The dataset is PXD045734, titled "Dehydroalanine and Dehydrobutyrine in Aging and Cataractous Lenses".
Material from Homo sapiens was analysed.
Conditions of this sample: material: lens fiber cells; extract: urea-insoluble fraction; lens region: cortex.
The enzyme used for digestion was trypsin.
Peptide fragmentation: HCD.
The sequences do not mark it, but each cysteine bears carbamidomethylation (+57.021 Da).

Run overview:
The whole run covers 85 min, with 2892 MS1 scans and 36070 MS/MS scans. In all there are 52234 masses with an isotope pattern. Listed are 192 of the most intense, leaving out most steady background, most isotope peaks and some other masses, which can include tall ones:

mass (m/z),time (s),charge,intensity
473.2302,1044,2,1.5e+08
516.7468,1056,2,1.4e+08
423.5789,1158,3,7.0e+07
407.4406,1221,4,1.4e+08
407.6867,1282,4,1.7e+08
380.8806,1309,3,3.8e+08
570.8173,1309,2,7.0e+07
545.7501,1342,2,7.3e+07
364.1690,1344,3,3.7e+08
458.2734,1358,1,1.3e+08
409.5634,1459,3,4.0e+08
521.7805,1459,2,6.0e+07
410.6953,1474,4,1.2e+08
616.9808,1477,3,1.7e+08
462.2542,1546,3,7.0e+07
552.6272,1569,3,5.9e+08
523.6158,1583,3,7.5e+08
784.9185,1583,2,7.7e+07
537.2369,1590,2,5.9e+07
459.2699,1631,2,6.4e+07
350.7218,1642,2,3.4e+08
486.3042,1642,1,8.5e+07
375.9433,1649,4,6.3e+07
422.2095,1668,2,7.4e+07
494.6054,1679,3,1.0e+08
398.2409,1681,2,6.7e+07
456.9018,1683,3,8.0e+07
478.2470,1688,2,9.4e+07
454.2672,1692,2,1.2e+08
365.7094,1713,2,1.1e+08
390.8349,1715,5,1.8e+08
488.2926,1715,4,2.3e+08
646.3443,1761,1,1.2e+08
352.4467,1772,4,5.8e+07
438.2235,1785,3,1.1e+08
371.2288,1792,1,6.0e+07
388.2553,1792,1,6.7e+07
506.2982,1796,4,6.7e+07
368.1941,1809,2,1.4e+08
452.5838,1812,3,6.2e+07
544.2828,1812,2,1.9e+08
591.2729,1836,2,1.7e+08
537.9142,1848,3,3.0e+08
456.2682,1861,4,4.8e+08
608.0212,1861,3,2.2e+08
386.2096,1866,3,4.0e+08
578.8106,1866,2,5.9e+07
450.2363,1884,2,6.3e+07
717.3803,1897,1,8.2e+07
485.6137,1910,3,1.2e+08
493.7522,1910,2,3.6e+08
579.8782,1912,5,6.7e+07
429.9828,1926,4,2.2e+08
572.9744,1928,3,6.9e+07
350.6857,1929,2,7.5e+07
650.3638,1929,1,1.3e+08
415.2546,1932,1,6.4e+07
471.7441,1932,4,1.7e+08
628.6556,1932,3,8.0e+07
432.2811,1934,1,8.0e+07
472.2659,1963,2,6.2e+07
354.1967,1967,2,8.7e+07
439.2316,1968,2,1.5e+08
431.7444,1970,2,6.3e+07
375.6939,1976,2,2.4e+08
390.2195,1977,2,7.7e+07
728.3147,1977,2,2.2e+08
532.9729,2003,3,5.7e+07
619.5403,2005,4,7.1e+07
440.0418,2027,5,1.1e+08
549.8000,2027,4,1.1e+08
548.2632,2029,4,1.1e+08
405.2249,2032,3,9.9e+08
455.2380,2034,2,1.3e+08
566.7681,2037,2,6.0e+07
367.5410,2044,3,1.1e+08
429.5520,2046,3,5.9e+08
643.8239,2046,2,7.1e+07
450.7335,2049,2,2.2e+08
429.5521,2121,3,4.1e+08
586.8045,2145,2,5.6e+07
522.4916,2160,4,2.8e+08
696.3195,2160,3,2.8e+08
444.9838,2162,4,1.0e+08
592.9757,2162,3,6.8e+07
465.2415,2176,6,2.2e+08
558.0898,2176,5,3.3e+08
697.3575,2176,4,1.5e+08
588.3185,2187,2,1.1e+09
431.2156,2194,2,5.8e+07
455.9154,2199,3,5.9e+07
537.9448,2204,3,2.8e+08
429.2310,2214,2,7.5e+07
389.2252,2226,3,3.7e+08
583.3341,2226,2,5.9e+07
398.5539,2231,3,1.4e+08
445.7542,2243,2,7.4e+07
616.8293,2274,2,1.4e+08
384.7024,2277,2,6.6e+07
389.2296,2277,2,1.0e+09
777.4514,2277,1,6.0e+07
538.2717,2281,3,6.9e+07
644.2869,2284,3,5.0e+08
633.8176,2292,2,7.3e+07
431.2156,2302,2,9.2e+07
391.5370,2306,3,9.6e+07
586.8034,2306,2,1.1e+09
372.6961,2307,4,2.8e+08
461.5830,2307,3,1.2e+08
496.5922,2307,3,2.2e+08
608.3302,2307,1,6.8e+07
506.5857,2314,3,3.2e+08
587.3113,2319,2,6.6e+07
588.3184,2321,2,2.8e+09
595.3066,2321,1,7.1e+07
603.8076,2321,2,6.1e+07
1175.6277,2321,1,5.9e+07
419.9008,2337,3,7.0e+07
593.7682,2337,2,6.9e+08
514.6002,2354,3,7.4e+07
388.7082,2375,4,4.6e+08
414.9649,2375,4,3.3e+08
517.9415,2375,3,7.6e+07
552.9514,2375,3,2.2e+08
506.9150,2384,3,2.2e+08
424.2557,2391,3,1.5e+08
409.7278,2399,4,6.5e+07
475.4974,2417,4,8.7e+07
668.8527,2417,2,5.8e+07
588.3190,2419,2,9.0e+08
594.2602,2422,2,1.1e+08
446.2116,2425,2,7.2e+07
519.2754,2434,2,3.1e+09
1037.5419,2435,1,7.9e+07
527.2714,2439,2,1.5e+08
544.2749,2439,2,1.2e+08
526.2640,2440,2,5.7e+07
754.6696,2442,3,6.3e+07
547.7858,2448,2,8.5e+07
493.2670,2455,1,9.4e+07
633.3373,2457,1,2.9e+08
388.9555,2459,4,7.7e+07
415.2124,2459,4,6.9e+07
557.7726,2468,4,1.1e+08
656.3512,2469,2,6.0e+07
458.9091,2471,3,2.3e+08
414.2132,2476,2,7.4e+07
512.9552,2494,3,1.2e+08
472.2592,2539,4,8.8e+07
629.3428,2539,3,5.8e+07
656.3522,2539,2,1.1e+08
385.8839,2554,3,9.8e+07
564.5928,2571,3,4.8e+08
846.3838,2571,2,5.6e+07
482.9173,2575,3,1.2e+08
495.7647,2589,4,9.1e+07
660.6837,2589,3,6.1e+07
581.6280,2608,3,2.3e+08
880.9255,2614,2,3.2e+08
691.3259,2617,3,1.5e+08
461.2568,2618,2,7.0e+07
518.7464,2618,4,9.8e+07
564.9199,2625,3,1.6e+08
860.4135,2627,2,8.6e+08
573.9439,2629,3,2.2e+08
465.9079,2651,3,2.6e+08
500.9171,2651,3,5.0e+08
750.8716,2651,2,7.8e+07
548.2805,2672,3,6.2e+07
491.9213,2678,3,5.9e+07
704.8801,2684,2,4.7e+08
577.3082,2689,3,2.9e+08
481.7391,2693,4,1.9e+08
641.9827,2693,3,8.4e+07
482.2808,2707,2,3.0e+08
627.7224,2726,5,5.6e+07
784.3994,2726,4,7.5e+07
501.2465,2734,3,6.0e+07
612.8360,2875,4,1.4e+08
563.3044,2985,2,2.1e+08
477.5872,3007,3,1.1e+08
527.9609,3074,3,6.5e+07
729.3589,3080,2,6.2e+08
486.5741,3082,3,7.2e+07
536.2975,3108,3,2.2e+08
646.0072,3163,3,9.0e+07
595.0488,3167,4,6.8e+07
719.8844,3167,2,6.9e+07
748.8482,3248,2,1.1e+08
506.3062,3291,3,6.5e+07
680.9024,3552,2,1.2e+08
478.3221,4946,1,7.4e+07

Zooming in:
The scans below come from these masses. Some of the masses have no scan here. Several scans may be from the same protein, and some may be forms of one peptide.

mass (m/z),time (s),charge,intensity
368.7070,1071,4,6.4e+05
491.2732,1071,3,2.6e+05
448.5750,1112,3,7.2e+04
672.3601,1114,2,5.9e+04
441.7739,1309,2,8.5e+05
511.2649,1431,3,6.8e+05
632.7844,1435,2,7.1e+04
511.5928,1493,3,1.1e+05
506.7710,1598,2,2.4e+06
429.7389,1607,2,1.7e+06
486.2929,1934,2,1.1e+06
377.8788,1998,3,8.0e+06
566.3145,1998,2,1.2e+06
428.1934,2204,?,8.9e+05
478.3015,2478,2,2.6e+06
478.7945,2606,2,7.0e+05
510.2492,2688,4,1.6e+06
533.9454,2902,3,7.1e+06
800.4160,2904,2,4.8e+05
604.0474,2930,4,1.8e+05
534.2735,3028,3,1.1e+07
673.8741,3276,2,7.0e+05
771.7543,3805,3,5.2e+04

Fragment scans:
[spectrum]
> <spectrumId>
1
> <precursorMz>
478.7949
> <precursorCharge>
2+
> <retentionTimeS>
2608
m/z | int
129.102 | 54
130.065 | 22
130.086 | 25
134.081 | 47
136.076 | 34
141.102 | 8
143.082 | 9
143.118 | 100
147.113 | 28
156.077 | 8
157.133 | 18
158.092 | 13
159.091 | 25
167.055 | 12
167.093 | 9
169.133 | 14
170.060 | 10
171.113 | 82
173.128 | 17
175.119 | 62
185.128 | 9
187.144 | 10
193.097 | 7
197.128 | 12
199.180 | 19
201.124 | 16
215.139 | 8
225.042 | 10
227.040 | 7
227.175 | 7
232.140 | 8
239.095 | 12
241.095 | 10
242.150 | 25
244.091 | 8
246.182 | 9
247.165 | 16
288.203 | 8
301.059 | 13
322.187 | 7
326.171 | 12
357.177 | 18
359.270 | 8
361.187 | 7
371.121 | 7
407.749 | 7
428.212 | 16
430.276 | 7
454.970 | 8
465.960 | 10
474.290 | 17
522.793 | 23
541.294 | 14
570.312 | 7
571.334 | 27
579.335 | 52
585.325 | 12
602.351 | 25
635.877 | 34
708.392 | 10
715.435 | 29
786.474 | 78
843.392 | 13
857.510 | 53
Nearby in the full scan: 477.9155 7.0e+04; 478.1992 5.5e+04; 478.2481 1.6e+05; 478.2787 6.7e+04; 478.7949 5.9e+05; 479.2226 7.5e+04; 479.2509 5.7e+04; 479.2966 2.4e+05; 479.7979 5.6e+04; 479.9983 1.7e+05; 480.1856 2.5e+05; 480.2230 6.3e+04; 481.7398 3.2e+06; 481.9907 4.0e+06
Candidate peptides:
1. VAALQN(deam)LVK (0.98)
Protein: Importin subunit beta-1 (KPNB1, Q14974)
Matched peaks: [(143.118, "a(2)"), (171.113, "b(2)"), (786.474, "y(7)"), (129.102, "y(1)-H2O"), (857.510, "y(8)"), (715.435, "y(6)"), (147.113, "y(1)"), (602.351, "y(5)"), (242.150, "b(3)"), (130.086, "y(1)-NH3"), (357.177, "LQN(deam) internal"), (474.290, "y(4)"), (428.212, "ALQN(deam) internal"), (585.325, "y(5)-NH3"), (246.182, "y(2)"), (359.270, "y(3)")]

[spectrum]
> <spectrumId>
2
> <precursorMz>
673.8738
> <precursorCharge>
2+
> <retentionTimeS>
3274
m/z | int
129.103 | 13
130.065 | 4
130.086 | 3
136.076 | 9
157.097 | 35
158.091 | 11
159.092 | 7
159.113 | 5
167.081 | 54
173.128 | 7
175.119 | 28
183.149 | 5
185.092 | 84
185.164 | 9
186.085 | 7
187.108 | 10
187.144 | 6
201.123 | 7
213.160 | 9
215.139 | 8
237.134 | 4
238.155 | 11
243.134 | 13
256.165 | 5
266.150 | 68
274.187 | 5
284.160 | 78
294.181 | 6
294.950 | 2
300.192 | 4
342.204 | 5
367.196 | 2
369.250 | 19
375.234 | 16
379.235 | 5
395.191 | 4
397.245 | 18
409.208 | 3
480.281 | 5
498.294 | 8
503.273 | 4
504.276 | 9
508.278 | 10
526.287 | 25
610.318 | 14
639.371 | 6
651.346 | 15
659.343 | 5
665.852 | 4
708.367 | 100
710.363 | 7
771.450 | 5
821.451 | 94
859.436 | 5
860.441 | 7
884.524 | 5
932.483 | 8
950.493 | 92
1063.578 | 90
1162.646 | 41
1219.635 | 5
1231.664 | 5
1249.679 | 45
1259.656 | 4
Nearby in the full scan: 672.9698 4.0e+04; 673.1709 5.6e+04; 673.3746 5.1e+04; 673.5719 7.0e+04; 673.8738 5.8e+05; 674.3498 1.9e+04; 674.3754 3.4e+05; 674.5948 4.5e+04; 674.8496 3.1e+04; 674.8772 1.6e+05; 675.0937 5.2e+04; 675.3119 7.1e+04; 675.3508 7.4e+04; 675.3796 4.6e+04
Candidate peptides:
1. SPVLEKSSM(ox)PKK (0.80)
2. PSVLEKSSM(ox)PKK (0.05)
Protein: Ladinin-1 (LAD1, O00515), if the peptide is right
Matched peaks under the best match: [(821.451, "y(7)"), (950.493, "y(8)"), (1063.578, "y(9)"), (185.092, "b(2)"), (284.160, "b(3)"), (266.150, "b(3)-H2O"), (167.081, "b(2)-H2O"), (1162.646, "y(10)"), (157.097, "a(2)"), (526.287, "b(5)"), (369.250, "a(4)"), (397.245, "b(4)"), (129.103, "y(1)-H2O"), (243.134, "LE internal"), (508.278, "b(5)-H2O"), (213.160, "VL internal"), (185.164, "VL-CO internal"), (215.139, "LE-CO internal"), (498.294, "a(5)"), (932.483, "y(8)-H2O"), (256.165, "a(3)"), (379.235, "b(4)-H2O"), (342.204, "VLE internal"), (130.086, "y(1)-NH3")]

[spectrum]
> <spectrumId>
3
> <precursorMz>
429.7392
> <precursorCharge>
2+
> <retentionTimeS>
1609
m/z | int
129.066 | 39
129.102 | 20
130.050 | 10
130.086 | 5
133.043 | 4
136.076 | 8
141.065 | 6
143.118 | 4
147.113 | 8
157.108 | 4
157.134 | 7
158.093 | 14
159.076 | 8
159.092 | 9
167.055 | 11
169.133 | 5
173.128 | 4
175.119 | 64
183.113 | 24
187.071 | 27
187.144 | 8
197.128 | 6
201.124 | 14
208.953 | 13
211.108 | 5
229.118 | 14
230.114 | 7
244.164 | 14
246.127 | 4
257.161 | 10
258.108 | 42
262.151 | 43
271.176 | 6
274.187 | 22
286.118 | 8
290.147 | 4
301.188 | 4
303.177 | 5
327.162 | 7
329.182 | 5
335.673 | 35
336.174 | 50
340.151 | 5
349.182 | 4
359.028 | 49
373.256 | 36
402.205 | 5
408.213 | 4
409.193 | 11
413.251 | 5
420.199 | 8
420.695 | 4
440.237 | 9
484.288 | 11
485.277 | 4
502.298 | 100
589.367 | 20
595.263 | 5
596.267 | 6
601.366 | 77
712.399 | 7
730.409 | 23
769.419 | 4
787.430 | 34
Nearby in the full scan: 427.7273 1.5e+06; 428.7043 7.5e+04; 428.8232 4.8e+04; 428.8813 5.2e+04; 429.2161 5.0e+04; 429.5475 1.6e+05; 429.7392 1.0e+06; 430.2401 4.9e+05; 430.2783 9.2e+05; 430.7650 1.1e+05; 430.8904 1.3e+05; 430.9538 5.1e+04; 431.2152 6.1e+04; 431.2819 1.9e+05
Candidate peptides:
1. AGQ(deam)VEVVR (0.99)
Protein: Ankyrin-2 (ANK2, Q01484)
Matched peaks: [(502.298, "y(4)"), (601.366, "y(5)"), (175.119, "y(1)"), (258.108, "b(3)"), (129.066, "b(2)"), (373.256, "y(3)"), (787.430, "y(7)"), (187.071, "GQ(deam) internal"), (730.409, "y(6)"), (274.187, "y(2)"), (158.093, "y(1)-NH3"), (201.124, "Q(deam)V-CO internal"), (229.118, "Q(deam)V internal"), (484.288, "y(4)-H2O"), (257.161, "y(2)-NH3"), (159.076, "GQ(deam)-CO internal"), (712.399, "y(6)-H2O"), (230.114, "a(3)"), (340.151, "b(4)-NH3"), (301.188, "y(5)^2+"), (769.419, "y(7)-H2O"), (157.108, "y(1)-H2O")]

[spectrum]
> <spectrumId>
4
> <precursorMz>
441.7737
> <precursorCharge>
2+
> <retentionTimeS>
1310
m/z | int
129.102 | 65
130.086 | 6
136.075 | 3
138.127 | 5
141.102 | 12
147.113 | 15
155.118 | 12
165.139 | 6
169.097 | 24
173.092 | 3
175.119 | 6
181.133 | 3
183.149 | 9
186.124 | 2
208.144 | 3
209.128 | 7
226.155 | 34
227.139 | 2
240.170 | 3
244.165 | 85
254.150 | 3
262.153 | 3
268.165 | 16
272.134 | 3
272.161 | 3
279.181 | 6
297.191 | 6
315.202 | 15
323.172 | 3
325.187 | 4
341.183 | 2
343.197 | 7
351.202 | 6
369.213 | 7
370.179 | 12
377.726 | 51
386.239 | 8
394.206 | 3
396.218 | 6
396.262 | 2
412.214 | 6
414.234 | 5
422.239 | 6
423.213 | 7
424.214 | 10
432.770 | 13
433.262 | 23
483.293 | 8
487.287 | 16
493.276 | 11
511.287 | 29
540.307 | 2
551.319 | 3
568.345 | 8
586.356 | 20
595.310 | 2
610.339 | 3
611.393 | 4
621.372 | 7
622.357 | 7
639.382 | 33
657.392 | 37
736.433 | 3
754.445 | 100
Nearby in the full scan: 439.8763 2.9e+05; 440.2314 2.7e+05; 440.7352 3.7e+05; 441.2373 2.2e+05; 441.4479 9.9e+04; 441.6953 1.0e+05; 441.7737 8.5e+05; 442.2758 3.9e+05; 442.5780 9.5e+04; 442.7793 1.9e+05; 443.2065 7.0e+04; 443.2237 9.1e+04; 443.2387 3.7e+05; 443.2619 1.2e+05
Candidate peptides:
1. KPAVTAAPK (0.99)
Protein: Alpha-crystallin B chain (CRYAB, P02511)
Matched peaks: [(754.445, "y(8)"), (244.165, "y(2)"), (129.102, "y(1)-H2O"), (377.726, "y(8)^2+"), (657.392, "y(7)"), (226.155, "b(2)"), (639.382, "b(7)"), (511.287, "PAVTAA internal"), (169.097, "PA internal"), (433.262, "precursor-NH3^2+"), (586.356, "y(6)"), (268.165, "PAV internal"), (487.287, "y(5)"), (147.113, "y(1)"), (315.202, "y(3)"), (432.770, "precursor-H2O^2+"), (141.102, "PA-CO internal"), (386.239, "y(4)"), (568.345, "b(6)"), (622.357, "b(7)-NH3"), (209.128, "b(2)-NH3"), (369.213, "y(4)-NH3"), (621.372, "b(7)-H2O"), (343.197, "AVTA internal"), (130.086, "y(1)-NH3"), (279.181, "b(3)-H2O"), (297.191, "b(3)"), (208.144, "b(2)-H2O"), (254.150, "AVT-H2O internal"), (551.319, "b(6)-NH3"), (736.433, "b(8)"), (272.161, "AVT internal"), (173.092, "TA internal"), (227.139, "y(2)-NH3"), (396.262, "b(4)"), (341.183, "TAAP internal")]

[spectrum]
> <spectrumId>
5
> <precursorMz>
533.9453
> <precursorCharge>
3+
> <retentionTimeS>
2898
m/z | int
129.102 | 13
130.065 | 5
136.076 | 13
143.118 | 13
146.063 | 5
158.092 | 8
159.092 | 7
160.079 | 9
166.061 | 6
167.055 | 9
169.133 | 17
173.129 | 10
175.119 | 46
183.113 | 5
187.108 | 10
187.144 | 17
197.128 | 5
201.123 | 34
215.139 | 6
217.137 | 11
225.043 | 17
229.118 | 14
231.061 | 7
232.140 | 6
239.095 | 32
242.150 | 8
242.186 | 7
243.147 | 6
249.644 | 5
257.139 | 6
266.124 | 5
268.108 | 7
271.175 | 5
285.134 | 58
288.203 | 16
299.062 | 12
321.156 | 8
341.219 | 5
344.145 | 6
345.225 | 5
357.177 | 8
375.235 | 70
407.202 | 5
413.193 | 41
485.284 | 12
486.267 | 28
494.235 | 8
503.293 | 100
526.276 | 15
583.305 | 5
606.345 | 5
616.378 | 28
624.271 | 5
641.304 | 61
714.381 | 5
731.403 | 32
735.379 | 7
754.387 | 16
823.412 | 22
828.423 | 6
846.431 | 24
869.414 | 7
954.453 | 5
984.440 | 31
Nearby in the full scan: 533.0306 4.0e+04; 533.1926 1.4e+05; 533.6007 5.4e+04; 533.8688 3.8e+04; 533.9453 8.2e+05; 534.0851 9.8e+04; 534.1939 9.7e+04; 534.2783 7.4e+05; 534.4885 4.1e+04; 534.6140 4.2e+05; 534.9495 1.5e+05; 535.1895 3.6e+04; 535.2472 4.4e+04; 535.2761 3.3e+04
Candidate peptides:
1. FHQLDIDDLQSIR (0.99)
Protein: Carbonyl reductase [NADPH] 1 (CBR1, P16152) (or a close relative)
Matched peaks: [(503.293, "y(4)"), (375.235, "y(3)"), (641.304, "b(5)"), (285.134, "b(2)"), (175.119, "y(1)"), (413.193, "b(3)"), (201.123, "SI internal"), (731.403, "y(6)"), (984.440, "b(8)"), (486.267, "y(4)-NH3"), (616.378, "y(5)"), (846.431, "y(7)"), (288.203, "y(2)"), (754.387, "b(6)"), (526.276, "b(4)"), (229.118, "LD internal"), (485.284, "y(4)-H2O"), (173.129, "SI-CO internal"), (158.092, "y(1)-NH3"), (494.235, "HQLD internal"), (242.150, "QL internal"), (321.156, "b(5)^2+"), (357.177, "QLD internal"), (231.061, "DD internal"), (869.414, "b(7)"), (344.145, "DID internal"), (257.139, "a(2)"), (243.147, "y(4)-H2O^2+"), (828.423, "y(7)-H2O"), (714.381, "y(6)-NH3"), (266.124, "HQ internal"), (271.175, "y(2)-NH3"), (624.271, "b(5)-NH3"), (183.113, "SI-H2O internal")]

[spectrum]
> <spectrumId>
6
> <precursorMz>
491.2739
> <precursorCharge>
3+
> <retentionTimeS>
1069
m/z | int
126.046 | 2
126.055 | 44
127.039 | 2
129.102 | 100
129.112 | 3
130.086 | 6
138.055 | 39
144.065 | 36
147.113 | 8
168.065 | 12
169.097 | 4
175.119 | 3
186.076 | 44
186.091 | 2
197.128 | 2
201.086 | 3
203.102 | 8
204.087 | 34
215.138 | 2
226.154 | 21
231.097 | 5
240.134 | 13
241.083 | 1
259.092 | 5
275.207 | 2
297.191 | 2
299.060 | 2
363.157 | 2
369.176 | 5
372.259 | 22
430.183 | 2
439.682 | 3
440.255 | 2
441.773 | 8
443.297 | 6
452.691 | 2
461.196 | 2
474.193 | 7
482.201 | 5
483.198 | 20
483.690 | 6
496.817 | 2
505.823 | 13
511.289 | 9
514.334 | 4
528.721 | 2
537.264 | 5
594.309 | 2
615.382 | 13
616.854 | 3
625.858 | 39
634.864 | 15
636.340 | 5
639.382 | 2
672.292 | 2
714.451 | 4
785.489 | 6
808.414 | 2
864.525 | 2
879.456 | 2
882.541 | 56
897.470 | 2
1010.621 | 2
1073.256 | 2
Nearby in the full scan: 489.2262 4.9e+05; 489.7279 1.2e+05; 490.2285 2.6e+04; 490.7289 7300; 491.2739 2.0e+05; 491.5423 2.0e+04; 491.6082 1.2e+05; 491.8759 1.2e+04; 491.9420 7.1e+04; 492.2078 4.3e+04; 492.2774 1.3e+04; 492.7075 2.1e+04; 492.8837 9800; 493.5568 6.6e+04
Candidate peptides:
1. EEKPAVT(O-HexNAc1)AAPKK (0.90)
Protein: Alpha-crystallin B chain (CRYAB, P02511)
Matched peaks: [(129.102, "y(1)-H2O"), (882.541, "y(9)"), (186.076, "HexNAc-H2O"), (138.055, "HexNAc fragment"), (144.065, "HexNAc fragment"), (204.087, "HexNAc"), (372.259, "y(3)"), (226.154, "KP internal"), (634.864, "Y0^2+"), (240.134, "AAP internal"), (615.382, "y(6)"), (505.823, "y(10)^2+"), (168.065, "HexNAc-2H2O"), (511.289, "PAVTAA internal"), (147.113, "y(1)"), (441.773, "y(9)^2+"), (443.297, "y(4)"), (785.489, "y(8)"), (130.086, "y(1)-NH3"), (231.097, "a(2)"), (369.176, "b(3)-H2O"), (636.340, "b(6)-H2O"), (537.264, "b(5)-H2O"), (259.092, "b(2)"), (714.451, "y(7)"), (514.334, "y(5)"), (169.097, "PA internal"), (879.456, "b(9)-H2O"), (808.414, "b(8)-H2O"), (864.525, "y(9)-H2O"), (897.470, "b(9)"), (297.191, "KPA internal"), (496.817, "y(10)-H2O^2+"), (275.207, "y(2)"), (241.083, "b(2)-H2O")]

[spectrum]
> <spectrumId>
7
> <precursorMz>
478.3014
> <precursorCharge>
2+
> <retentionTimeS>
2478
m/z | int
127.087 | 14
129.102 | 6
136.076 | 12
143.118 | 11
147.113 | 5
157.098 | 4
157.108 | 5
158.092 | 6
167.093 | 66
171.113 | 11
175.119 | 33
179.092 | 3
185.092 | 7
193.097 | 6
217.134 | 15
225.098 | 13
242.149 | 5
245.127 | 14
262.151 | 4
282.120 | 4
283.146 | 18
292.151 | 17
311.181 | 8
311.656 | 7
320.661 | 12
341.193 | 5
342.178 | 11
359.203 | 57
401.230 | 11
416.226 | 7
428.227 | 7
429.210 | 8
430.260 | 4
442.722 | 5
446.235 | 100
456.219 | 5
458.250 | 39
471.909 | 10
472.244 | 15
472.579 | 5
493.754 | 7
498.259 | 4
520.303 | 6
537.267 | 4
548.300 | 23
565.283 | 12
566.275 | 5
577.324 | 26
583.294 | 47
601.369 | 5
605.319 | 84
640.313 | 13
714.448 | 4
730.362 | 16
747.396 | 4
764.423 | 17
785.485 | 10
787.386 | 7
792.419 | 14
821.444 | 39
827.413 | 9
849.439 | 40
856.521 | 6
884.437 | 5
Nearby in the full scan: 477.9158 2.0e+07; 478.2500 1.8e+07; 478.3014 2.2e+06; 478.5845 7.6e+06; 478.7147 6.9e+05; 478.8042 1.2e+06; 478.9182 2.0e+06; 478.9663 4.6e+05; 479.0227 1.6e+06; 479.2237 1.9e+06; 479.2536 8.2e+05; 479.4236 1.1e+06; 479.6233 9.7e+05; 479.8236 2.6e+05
Relative to scan 1, the neutral mass is about 0.99 Da lighter. The peaks in common include scan 1's b(2), b(3) and y(1). Moved by the same mass: scan 1's y(5) to 601.369, y(6) to 714.448, y(7) to 785.485, y(8) to 856.521.
Candidate peptides:
1. VAALQNLVK (0.90)
Protein: Importin subunit beta-1 (KPNB1, Q14974)
Matched peaks: [(143.118, "a(2)"), (171.113, "b(2)"), (785.485, "y(7)"), (129.102, "y(1)-H2O"), (856.521, "y(8)"), (147.113, "y(1)"), (601.369, "y(5)"), (242.149, "b(3)"), (714.448, "y(6)")]

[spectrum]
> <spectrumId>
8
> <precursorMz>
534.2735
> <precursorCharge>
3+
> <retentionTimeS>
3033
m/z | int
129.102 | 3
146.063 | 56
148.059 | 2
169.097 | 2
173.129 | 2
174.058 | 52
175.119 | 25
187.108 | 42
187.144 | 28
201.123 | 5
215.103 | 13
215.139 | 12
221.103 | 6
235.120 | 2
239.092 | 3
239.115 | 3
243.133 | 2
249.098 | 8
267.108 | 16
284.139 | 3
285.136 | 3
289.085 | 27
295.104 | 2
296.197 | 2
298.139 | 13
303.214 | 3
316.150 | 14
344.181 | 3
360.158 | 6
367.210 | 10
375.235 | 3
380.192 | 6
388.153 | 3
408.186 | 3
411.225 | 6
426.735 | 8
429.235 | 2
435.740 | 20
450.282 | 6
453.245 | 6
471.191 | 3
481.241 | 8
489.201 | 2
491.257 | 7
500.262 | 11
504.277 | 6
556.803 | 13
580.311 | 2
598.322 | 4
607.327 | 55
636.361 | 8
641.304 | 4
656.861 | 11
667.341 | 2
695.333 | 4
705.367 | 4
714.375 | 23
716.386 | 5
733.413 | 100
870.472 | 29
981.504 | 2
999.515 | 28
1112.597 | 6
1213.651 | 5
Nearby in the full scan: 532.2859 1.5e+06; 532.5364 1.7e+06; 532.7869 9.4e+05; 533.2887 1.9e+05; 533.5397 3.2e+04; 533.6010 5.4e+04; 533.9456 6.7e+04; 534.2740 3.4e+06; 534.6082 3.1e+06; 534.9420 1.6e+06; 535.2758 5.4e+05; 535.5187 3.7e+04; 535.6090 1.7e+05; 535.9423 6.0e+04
Candidate peptides:
1. FHQLDIDDLQ(deam)SIR (0.30)
Protein: Carbonyl reductase [NADPH] 1 (CBR1, P16152) (or a close relative), if the peptide is right
Matched peaks: [(175.119, "y(1)"), (714.375, "y(6)-H2O"), (504.277, "y(4)"), (641.304, "b(5)"), (375.235, "y(3)"), (285.136, "b(2)")]

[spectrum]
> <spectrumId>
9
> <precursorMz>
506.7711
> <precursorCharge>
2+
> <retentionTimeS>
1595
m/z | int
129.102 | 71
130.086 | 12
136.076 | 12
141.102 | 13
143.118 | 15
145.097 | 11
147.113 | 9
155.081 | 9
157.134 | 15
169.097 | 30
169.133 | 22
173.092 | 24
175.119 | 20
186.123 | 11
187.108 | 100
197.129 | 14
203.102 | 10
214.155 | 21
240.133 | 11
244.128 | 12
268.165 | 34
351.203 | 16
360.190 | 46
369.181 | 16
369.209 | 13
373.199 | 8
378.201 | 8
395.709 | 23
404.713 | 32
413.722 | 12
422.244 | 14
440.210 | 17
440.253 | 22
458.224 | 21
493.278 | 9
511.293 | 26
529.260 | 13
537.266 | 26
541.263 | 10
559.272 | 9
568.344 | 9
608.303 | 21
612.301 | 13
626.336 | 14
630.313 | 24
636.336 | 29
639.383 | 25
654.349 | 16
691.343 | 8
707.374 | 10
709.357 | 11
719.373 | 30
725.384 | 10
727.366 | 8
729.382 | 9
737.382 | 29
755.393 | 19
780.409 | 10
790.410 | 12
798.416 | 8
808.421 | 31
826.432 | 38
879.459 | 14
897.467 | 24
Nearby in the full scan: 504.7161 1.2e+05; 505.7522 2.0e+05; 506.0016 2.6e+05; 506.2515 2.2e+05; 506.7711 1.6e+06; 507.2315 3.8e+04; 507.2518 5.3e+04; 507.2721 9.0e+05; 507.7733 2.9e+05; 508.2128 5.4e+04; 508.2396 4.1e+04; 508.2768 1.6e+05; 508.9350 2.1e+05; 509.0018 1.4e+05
Candidate peptides:
1. EEKPAVTAAP (0.65)
Protein: Alpha-crystallin B chain (CRYAB, P02511), if the peptide is right
Matched peaks: [(187.108, "y(2)"), (826.432, "b(8)"), (268.165, "PAV internal"), (404.713, "b(8)-H2O^2+"), (808.421, "b(8)-H2O"), (169.097, "y(2)-H2O"), (636.336, "b(6)-H2O"), (737.382, "b(7)-H2O"), (511.293, "y(6)-H2O"), (537.266, "b(5)-H2O"), (897.467, "b(9)"), (440.253, "y(5)-H2O"), (755.393, "b(7)"), (654.349, "b(6)"), (369.181, "b(3)-H2O"), (879.459, "b(9)-H2O"), (369.209, "y(8)-NH3^2+"), (244.128, "TAA internal"), (413.722, "b(8)^2+"), (240.133, "y(3)-H2O"), (378.201, "b(7)^2+")]

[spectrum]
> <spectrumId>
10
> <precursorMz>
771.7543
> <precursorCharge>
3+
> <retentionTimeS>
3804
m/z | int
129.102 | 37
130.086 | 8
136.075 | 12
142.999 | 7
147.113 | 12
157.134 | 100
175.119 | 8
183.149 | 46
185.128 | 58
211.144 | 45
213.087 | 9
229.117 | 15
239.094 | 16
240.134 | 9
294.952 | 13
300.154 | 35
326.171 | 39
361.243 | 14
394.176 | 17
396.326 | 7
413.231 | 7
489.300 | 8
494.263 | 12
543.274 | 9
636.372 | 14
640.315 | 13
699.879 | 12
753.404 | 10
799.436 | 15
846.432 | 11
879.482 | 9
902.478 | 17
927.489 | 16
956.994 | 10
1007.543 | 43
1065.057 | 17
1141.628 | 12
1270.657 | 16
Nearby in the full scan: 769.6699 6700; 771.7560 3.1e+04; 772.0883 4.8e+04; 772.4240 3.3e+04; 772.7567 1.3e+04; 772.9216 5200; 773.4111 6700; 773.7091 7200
Candidate peptides:
1. ALDPLLYEKETLQYFQTLK (0.99)
Protein: Geranylgeranyl transferase type-2 subunit alpha (RABGGTA, Q92696)
Matched peaks: [(157.134, "a(2)"), (185.128, "b(2)"), (183.149, "PL-CO internal"), (211.144, "PL internal"), (1007.543, "y(16)^2+"), (326.171, "LDP internal"), (129.102, "y(1)-H2O"), (300.154, "b(3)"), (1065.057, "y(17)^2+"), (902.478, "y(14)^2+"), (927.489, "y(7)"), (1270.657, "y(10)"), (799.436, "y(6)"), (229.117, "LD internal"), (636.372, "y(5)"), (361.243, "y(3)"), (136.075, "immonium Y"), (147.113, "y(1)"), (1141.628, "y(9)"), (699.879, "y(11)^2+"), (213.087, "DP internal"), (130.086, "y(1)-NH3"), (489.300, "y(4)")]

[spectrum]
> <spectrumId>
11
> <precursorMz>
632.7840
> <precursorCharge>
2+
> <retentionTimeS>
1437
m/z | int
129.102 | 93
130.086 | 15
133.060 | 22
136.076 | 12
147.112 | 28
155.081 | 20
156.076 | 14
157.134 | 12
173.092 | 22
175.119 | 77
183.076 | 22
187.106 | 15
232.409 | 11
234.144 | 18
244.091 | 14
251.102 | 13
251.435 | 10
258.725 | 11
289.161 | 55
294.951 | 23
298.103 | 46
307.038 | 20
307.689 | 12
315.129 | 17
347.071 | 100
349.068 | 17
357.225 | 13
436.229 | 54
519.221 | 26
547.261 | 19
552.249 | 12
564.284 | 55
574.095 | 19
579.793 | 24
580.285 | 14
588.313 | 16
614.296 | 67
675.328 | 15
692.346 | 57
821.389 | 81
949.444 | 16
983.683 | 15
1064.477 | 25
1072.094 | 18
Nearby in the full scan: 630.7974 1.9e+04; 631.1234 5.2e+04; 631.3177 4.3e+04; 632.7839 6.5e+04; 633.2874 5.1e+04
Candidate peptides:
1. EAN(deam)QQ(deam)QQFNR (0.95)
Protein: Spectrin alpha chain, non-erythrocytic 1 (SPTAN1, Q13813)
Matched peaks: [(821.389, "y(6)"), (175.119, "y(1)"), (692.346, "y(5)"), (289.161, "y(2)"), (564.284, "y(4)"), (436.229, "y(3)"), (298.103, "b(3)-H2O"), (1064.477, "y(8)"), (173.092, "a(2)"), (183.076, "b(2)-H2O"), (547.261, "y(4)-NH3"), (315.129, "AN(deam)Q internal"), (949.444, "y(7)"), (244.091, "N(deam)Q internal")]

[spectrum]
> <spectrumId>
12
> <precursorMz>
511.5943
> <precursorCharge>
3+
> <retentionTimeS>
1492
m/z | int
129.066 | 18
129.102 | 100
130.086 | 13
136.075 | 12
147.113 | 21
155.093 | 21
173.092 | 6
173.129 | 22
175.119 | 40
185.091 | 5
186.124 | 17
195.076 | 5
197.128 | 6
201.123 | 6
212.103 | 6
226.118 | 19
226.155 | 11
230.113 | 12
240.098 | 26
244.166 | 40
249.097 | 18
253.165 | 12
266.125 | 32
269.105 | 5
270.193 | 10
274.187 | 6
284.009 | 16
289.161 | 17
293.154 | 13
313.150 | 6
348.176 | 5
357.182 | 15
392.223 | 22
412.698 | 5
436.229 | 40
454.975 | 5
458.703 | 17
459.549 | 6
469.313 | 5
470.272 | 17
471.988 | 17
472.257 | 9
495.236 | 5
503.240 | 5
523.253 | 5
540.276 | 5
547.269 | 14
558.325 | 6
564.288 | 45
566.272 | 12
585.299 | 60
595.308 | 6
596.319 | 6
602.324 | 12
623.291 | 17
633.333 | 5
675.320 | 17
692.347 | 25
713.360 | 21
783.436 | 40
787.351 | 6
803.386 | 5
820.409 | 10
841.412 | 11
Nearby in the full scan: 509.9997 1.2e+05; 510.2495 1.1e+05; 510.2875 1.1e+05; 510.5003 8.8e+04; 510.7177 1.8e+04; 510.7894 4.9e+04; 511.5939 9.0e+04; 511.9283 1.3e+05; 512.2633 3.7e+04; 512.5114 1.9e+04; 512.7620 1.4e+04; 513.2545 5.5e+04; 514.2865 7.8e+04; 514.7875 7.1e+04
Relative to scan 11, this peptide measures about 268.21 Da heavier. Shared peaks include scan 11's y(1), y(2), y(3), y(4) and y(5).
Candidate peptides:
1. LREAN(deam)QQQQFNR (0.99)
Protein: Spectrin alpha chain, non-erythrocytic 1 (SPTAN1, Q13813)
Matched peaks: [(585.299, "b(5)"), (564.288, "y(4)"), (436.229, "y(3)"), (175.119, "y(1)"), (692.347, "y(5)"), (713.360, "b(6)"), (289.161, "y(2)"), (470.272, "b(4)"), (675.320, "y(5)-NH3"), (357.182, "b(6)^2+"), (293.154, "b(5)^2+"), (253.165, "b(2)-NH3"), (841.412, "b(7)"), (270.193, "b(2)"), (820.409, "y(6)"), (348.176, "b(6)-H2O^2+"), (412.698, "b(7)-NH3^2+"), (803.386, "y(6)-NH3")]

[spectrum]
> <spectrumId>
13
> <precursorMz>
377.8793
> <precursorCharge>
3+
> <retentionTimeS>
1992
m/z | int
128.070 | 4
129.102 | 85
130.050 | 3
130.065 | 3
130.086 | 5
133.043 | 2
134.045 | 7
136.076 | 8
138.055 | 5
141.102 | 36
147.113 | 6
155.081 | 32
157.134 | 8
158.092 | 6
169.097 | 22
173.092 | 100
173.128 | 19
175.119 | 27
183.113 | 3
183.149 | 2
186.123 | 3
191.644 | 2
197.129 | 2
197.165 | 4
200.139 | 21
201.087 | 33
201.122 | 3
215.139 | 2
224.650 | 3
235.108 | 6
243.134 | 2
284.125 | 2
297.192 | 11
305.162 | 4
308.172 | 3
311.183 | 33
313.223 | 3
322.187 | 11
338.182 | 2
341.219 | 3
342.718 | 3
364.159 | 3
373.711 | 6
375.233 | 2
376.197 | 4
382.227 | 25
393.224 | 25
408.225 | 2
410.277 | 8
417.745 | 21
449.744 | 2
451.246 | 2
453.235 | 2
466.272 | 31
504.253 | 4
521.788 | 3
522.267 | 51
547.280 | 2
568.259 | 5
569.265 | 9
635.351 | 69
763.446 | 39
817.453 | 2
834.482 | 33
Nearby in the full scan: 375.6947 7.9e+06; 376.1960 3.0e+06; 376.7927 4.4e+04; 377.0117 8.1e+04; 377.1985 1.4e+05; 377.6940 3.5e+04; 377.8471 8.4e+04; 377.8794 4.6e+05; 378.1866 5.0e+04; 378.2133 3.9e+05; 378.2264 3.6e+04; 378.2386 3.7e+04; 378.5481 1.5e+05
Candidate peptides:
1. AEPAKIEAFR (0.99)
Protein: Phosphoglycerate kinase 1 (PGK1, P00558)
Matched peaks: [(173.092, "a(2)"), (635.351, "y(5)"), (522.267, "y(4)"), (763.446, "y(6)"), (141.102, "PA-CO internal"), (201.087, "b(2)"), (311.183, "y(8)^3+"), (834.482, "y(7)"), (466.272, "y(8)^2+"), (175.119, "y(1)"), (382.227, "y(6)^2+"), (393.224, "y(3)"), (169.097, "PA internal"), (200.139, "AK internal"), (417.745, "y(7)^2+"), (297.192, "PAK internal"), (322.187, "y(2)"), (410.277, "PAKI internal"), (373.711, "y(6)-NH3^2+"), (158.092, "y(1)-NH3"), (504.253, "y(4)-H2O"), (305.162, "y(2)-NH3"), (376.197, "y(3)-NH3"), (313.223, "AKI internal"), (521.788, "y(9)-H2O^2+"), (817.453, "y(7)-NH3"), (243.134, "IE internal"), (215.139, "IE-CO internal")]

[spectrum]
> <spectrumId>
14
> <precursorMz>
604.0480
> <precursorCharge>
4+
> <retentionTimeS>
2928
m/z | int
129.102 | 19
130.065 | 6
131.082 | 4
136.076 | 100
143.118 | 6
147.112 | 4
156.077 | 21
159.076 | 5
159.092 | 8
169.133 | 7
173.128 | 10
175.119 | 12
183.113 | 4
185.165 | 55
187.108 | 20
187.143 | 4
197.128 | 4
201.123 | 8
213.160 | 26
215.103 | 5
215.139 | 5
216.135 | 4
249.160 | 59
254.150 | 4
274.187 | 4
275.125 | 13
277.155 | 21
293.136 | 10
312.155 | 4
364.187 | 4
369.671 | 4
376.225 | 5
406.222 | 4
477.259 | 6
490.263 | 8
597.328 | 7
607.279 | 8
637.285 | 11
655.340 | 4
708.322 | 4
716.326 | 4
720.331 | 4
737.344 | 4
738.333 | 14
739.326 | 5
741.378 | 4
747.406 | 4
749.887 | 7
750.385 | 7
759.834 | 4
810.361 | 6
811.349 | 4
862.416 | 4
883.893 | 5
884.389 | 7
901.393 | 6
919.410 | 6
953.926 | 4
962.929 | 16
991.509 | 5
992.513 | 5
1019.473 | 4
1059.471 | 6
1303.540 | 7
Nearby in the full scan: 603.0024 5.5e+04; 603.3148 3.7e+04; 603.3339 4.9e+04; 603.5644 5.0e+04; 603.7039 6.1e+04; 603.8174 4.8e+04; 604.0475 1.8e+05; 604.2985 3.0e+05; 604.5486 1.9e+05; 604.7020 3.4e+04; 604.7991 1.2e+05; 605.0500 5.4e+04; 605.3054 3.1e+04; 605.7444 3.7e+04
Candidate peptides:
1. VLYLSAFTSKDEGTYTCALHH (0.99)
Protein: Thy-1 membrane glycoprotein (THY1, P04216)
Matched peaks: [(136.076, "y(3)^3+"), (249.160, "LY-CO internal"), (185.165, "a(2)"), (213.160, "b(2)"), (156.077, "y(1)"), (277.155, "LY internal"), (962.929, "y(17)^2+"), (738.333, "y(6)"), (275.125, "y(2)-H2O"), (637.285, "y(5)"), (173.128, "LS-CO internal"), (293.136, "y(2)"), (201.123, "LS internal"), (1303.540, "y(11)"), (884.389, "y(15)^2+ isotope"), (901.393, "y(7)"), (477.259, "y(4)"), (810.361, "y(14)^2+"), (919.410, "y(16)^2+"), (1059.471, "y(9)"), (376.225, "b(3)"), (883.893, "y(15)^2+"), (159.076, "SA internal"), (716.326, "y(12)^2+"), (759.834, "y(13)^2+"), (131.082, "SA-CO internal"), (953.926, "y(17)-H2O^2+"), (406.222, "y(3)"), (1019.473, "y(18)^2+"), (183.113, "LS-H2O internal"), (364.187, "YLS internal"), (720.331, "y(6)-H2O"), (216.135, "SK internal"), (369.671, "y(6)^2+")]

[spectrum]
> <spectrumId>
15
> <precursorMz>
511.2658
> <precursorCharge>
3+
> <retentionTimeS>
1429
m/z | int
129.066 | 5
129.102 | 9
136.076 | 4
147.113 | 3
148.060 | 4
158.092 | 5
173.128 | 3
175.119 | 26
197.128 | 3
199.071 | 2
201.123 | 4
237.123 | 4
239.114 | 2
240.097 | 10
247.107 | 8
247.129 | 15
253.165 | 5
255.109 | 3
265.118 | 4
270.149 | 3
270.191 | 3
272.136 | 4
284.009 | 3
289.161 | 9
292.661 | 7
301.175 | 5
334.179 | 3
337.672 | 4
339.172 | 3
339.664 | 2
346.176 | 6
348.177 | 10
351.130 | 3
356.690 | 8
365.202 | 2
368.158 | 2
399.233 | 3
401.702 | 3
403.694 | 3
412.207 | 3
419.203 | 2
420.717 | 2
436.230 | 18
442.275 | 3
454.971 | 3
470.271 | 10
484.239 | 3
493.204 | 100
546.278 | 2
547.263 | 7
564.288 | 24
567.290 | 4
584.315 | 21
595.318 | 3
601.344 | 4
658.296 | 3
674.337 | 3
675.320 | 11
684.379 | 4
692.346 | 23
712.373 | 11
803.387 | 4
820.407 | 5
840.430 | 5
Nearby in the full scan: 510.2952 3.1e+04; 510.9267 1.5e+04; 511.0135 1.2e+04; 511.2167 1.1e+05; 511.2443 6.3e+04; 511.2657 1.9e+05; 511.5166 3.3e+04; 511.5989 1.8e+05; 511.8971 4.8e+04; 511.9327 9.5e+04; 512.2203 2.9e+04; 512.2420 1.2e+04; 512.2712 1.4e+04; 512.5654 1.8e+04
Relative to scan 12, the neutral mass is about 0.99 Da lighter. Shared peaks include that scan's b(2), b(4), y(1), y(2), y(3), y(4), y(5) and y(6). Moved by the same mass, divided by the ion's charge: that scan's b(5) to 584.315, b(5)^2+ to 292.661, b(6) to 712.373, b(6)^2+ to 356.690, b(7) to 840.430.
Candidate peptides:
1. LREANQQQQFNR (0.99)
Protein: Spectrin alpha chain, non-erythrocytic 1 (SPTAN1, Q13813)
Matched peaks: [(175.119, "y(1)"), (564.288, "y(4)"), (692.346, "y(5)"), (584.315, "b(5)"), (436.230, "y(3)"), (712.373, "b(6)"), (675.320, "y(5)-NH3"), (348.177, "b(6)-NH3^2+"), (470.271, "b(4)"), (289.161, "y(2)"), (356.690, "b(6)^2+"), (292.661, "b(5)^2+"), (547.263, "y(4)-NH3"), (820.407, "y(6)"), (158.092, "y(1)-NH3"), (253.165, "b(2)-NH3"), (840.430, "b(7)"), (567.290, "b(5)-NH3"), (684.379, "a(6)"), (272.136, "y(2)-NH3"), (270.191, "b(2)"), (399.233, "b(3)"), (442.275, "a(4)"), (412.207, "b(7)-NH3^2+"), (546.278, "y(4)-H2O"), (420.717, "b(7)^2+"), (419.203, "y(3)-NH3")]

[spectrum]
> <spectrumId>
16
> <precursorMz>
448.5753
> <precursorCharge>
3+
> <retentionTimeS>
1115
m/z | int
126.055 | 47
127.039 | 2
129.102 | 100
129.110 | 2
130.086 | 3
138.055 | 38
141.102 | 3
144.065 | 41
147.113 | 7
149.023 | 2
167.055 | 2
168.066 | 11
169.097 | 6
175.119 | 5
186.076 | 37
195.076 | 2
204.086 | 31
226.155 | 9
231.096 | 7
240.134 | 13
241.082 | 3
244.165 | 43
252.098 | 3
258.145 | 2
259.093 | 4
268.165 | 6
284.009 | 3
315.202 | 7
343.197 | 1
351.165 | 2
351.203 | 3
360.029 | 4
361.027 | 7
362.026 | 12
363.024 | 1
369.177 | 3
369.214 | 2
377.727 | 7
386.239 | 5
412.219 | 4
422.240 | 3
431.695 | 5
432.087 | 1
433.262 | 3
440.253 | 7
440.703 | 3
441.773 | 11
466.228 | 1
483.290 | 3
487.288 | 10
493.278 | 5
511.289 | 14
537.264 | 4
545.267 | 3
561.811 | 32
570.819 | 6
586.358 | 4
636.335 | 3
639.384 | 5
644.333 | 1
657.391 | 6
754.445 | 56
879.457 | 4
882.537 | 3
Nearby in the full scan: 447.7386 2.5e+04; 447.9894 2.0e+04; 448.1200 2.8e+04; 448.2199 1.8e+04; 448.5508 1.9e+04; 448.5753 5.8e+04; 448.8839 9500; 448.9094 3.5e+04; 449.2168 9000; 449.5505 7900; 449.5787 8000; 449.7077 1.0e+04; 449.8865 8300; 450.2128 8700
Candidate peptides:
1. EEKPAVT(O-HexNAc1)AAPK (0.90)
Protein: Alpha-crystallin B chain (CRYAB, P02511)
Matched peaks: [(129.102, "y(1)-H2O"), (754.445, "y(8)"), (244.165, "y(2)"), (144.065, "HexNAc fragment"), (138.055, "HexNAc fragment"), (186.076, "HexNAc-H2O"), (204.086, "HexNAc"), (511.289, "PAVTAA internal"), (240.134, "AAP internal"), (168.066, "HexNAc-2H2O"), (441.773, "y(9)^2+"), (487.288, "y(5)"), (226.155, "y(2)-H2O"), (147.113, "y(1)"), (440.253, "PAVTA internal"), (315.202, "y(3)"), (231.096, "a(2)"), (377.727, "y(8)^2+"), (570.819, "Y0^2+"), (657.391, "y(7)"), (268.165, "PAV internal"), (169.097, "PA internal"), (639.384, "y(7)-H2O"), (386.239, "y(4)"), (537.264, "b(5)-H2O"), (586.358, "y(6)"), (259.093, "b(2)"), (879.457, "b(9)-H2O"), (141.102, "PA-CO internal"), (369.177, "b(3)-H2O"), (241.082, "b(2)-H2O"), (130.086, "y(1)-NH3"), (636.335, "b(6)-H2O"), (433.262, "y(9)-NH3^2+"), (882.537, "y(9)"), (369.214, "y(4)-NH3"), (258.145, "EK internal"), (466.228, "b(4)-H2O"), (343.197, "AVTA internal")]

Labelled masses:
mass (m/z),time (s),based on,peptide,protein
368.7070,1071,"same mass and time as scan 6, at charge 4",EEKPAVT(O-HexNAc1)AAPKK,CRYAB
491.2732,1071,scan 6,EEKPAVT(O-HexNAc1)AAPKK,CRYAB
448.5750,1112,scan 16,EEKPAVT(O-HexNAc1)AAPK,CRYAB
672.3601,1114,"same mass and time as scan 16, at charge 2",EEKPAVT(O-HexNAc1)AAPK,CRYAB
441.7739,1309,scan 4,KPAVTAAPK,CRYAB
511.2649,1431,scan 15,LREANQQQQFNR,SPTAN1
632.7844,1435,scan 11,EAN(deam)QQ(deam)QQFNR,SPTAN1
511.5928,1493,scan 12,LREAN(deam)QQQQFNR,SPTAN1
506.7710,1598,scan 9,EEKPAVTAAP (uncertain),"CRYAB, if the peptide is right"
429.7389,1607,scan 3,AGQ(deam)VEVVR,ANK2
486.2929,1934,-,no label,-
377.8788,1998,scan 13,AEPAKIEAFR,PGK1
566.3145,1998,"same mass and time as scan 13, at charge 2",AEPAKIEAFR,PGK1
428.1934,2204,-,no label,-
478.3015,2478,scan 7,VAALQNLVK,KPNB1
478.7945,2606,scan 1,VAALQN(deam)LVK,KPNB1
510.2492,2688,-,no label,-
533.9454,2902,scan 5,FHQLDIDDLQSIR,CBR1 (or a close relative)
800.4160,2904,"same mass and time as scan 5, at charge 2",FHQLDIDDLQSIR,CBR1 (or a close relative)
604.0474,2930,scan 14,VLYLSAFTSKDEGTYTCALHH,THY1
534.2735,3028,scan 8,FHQLDIDDLQ(deam)SIR (only a guess),"CBR1 (or a close relative), if the peptide is right"
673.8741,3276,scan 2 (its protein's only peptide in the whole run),SPVLEKSSM(ox)PKK (uncertain),"LAD1, if the peptide is right (rests on one peptide)"
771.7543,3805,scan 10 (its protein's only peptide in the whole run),ALDPLLYEKETLQYFQTLK,RABGGTA (rests on one peptide)

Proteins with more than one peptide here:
- Scans 4, 6 and 16: 3 peptides of Alpha-crystallin B chain (CRYAB, P02511). These scans cover residues 164-175 of its 175 residues. Scan 9 may belong here too.
- Scans 11, 12 and 15: 2 peptides of Spectrin alpha chain, non-erythrocytic 1 (SPTAN1, Q13813). These scans cover residues 674-685 of its 2472 residues.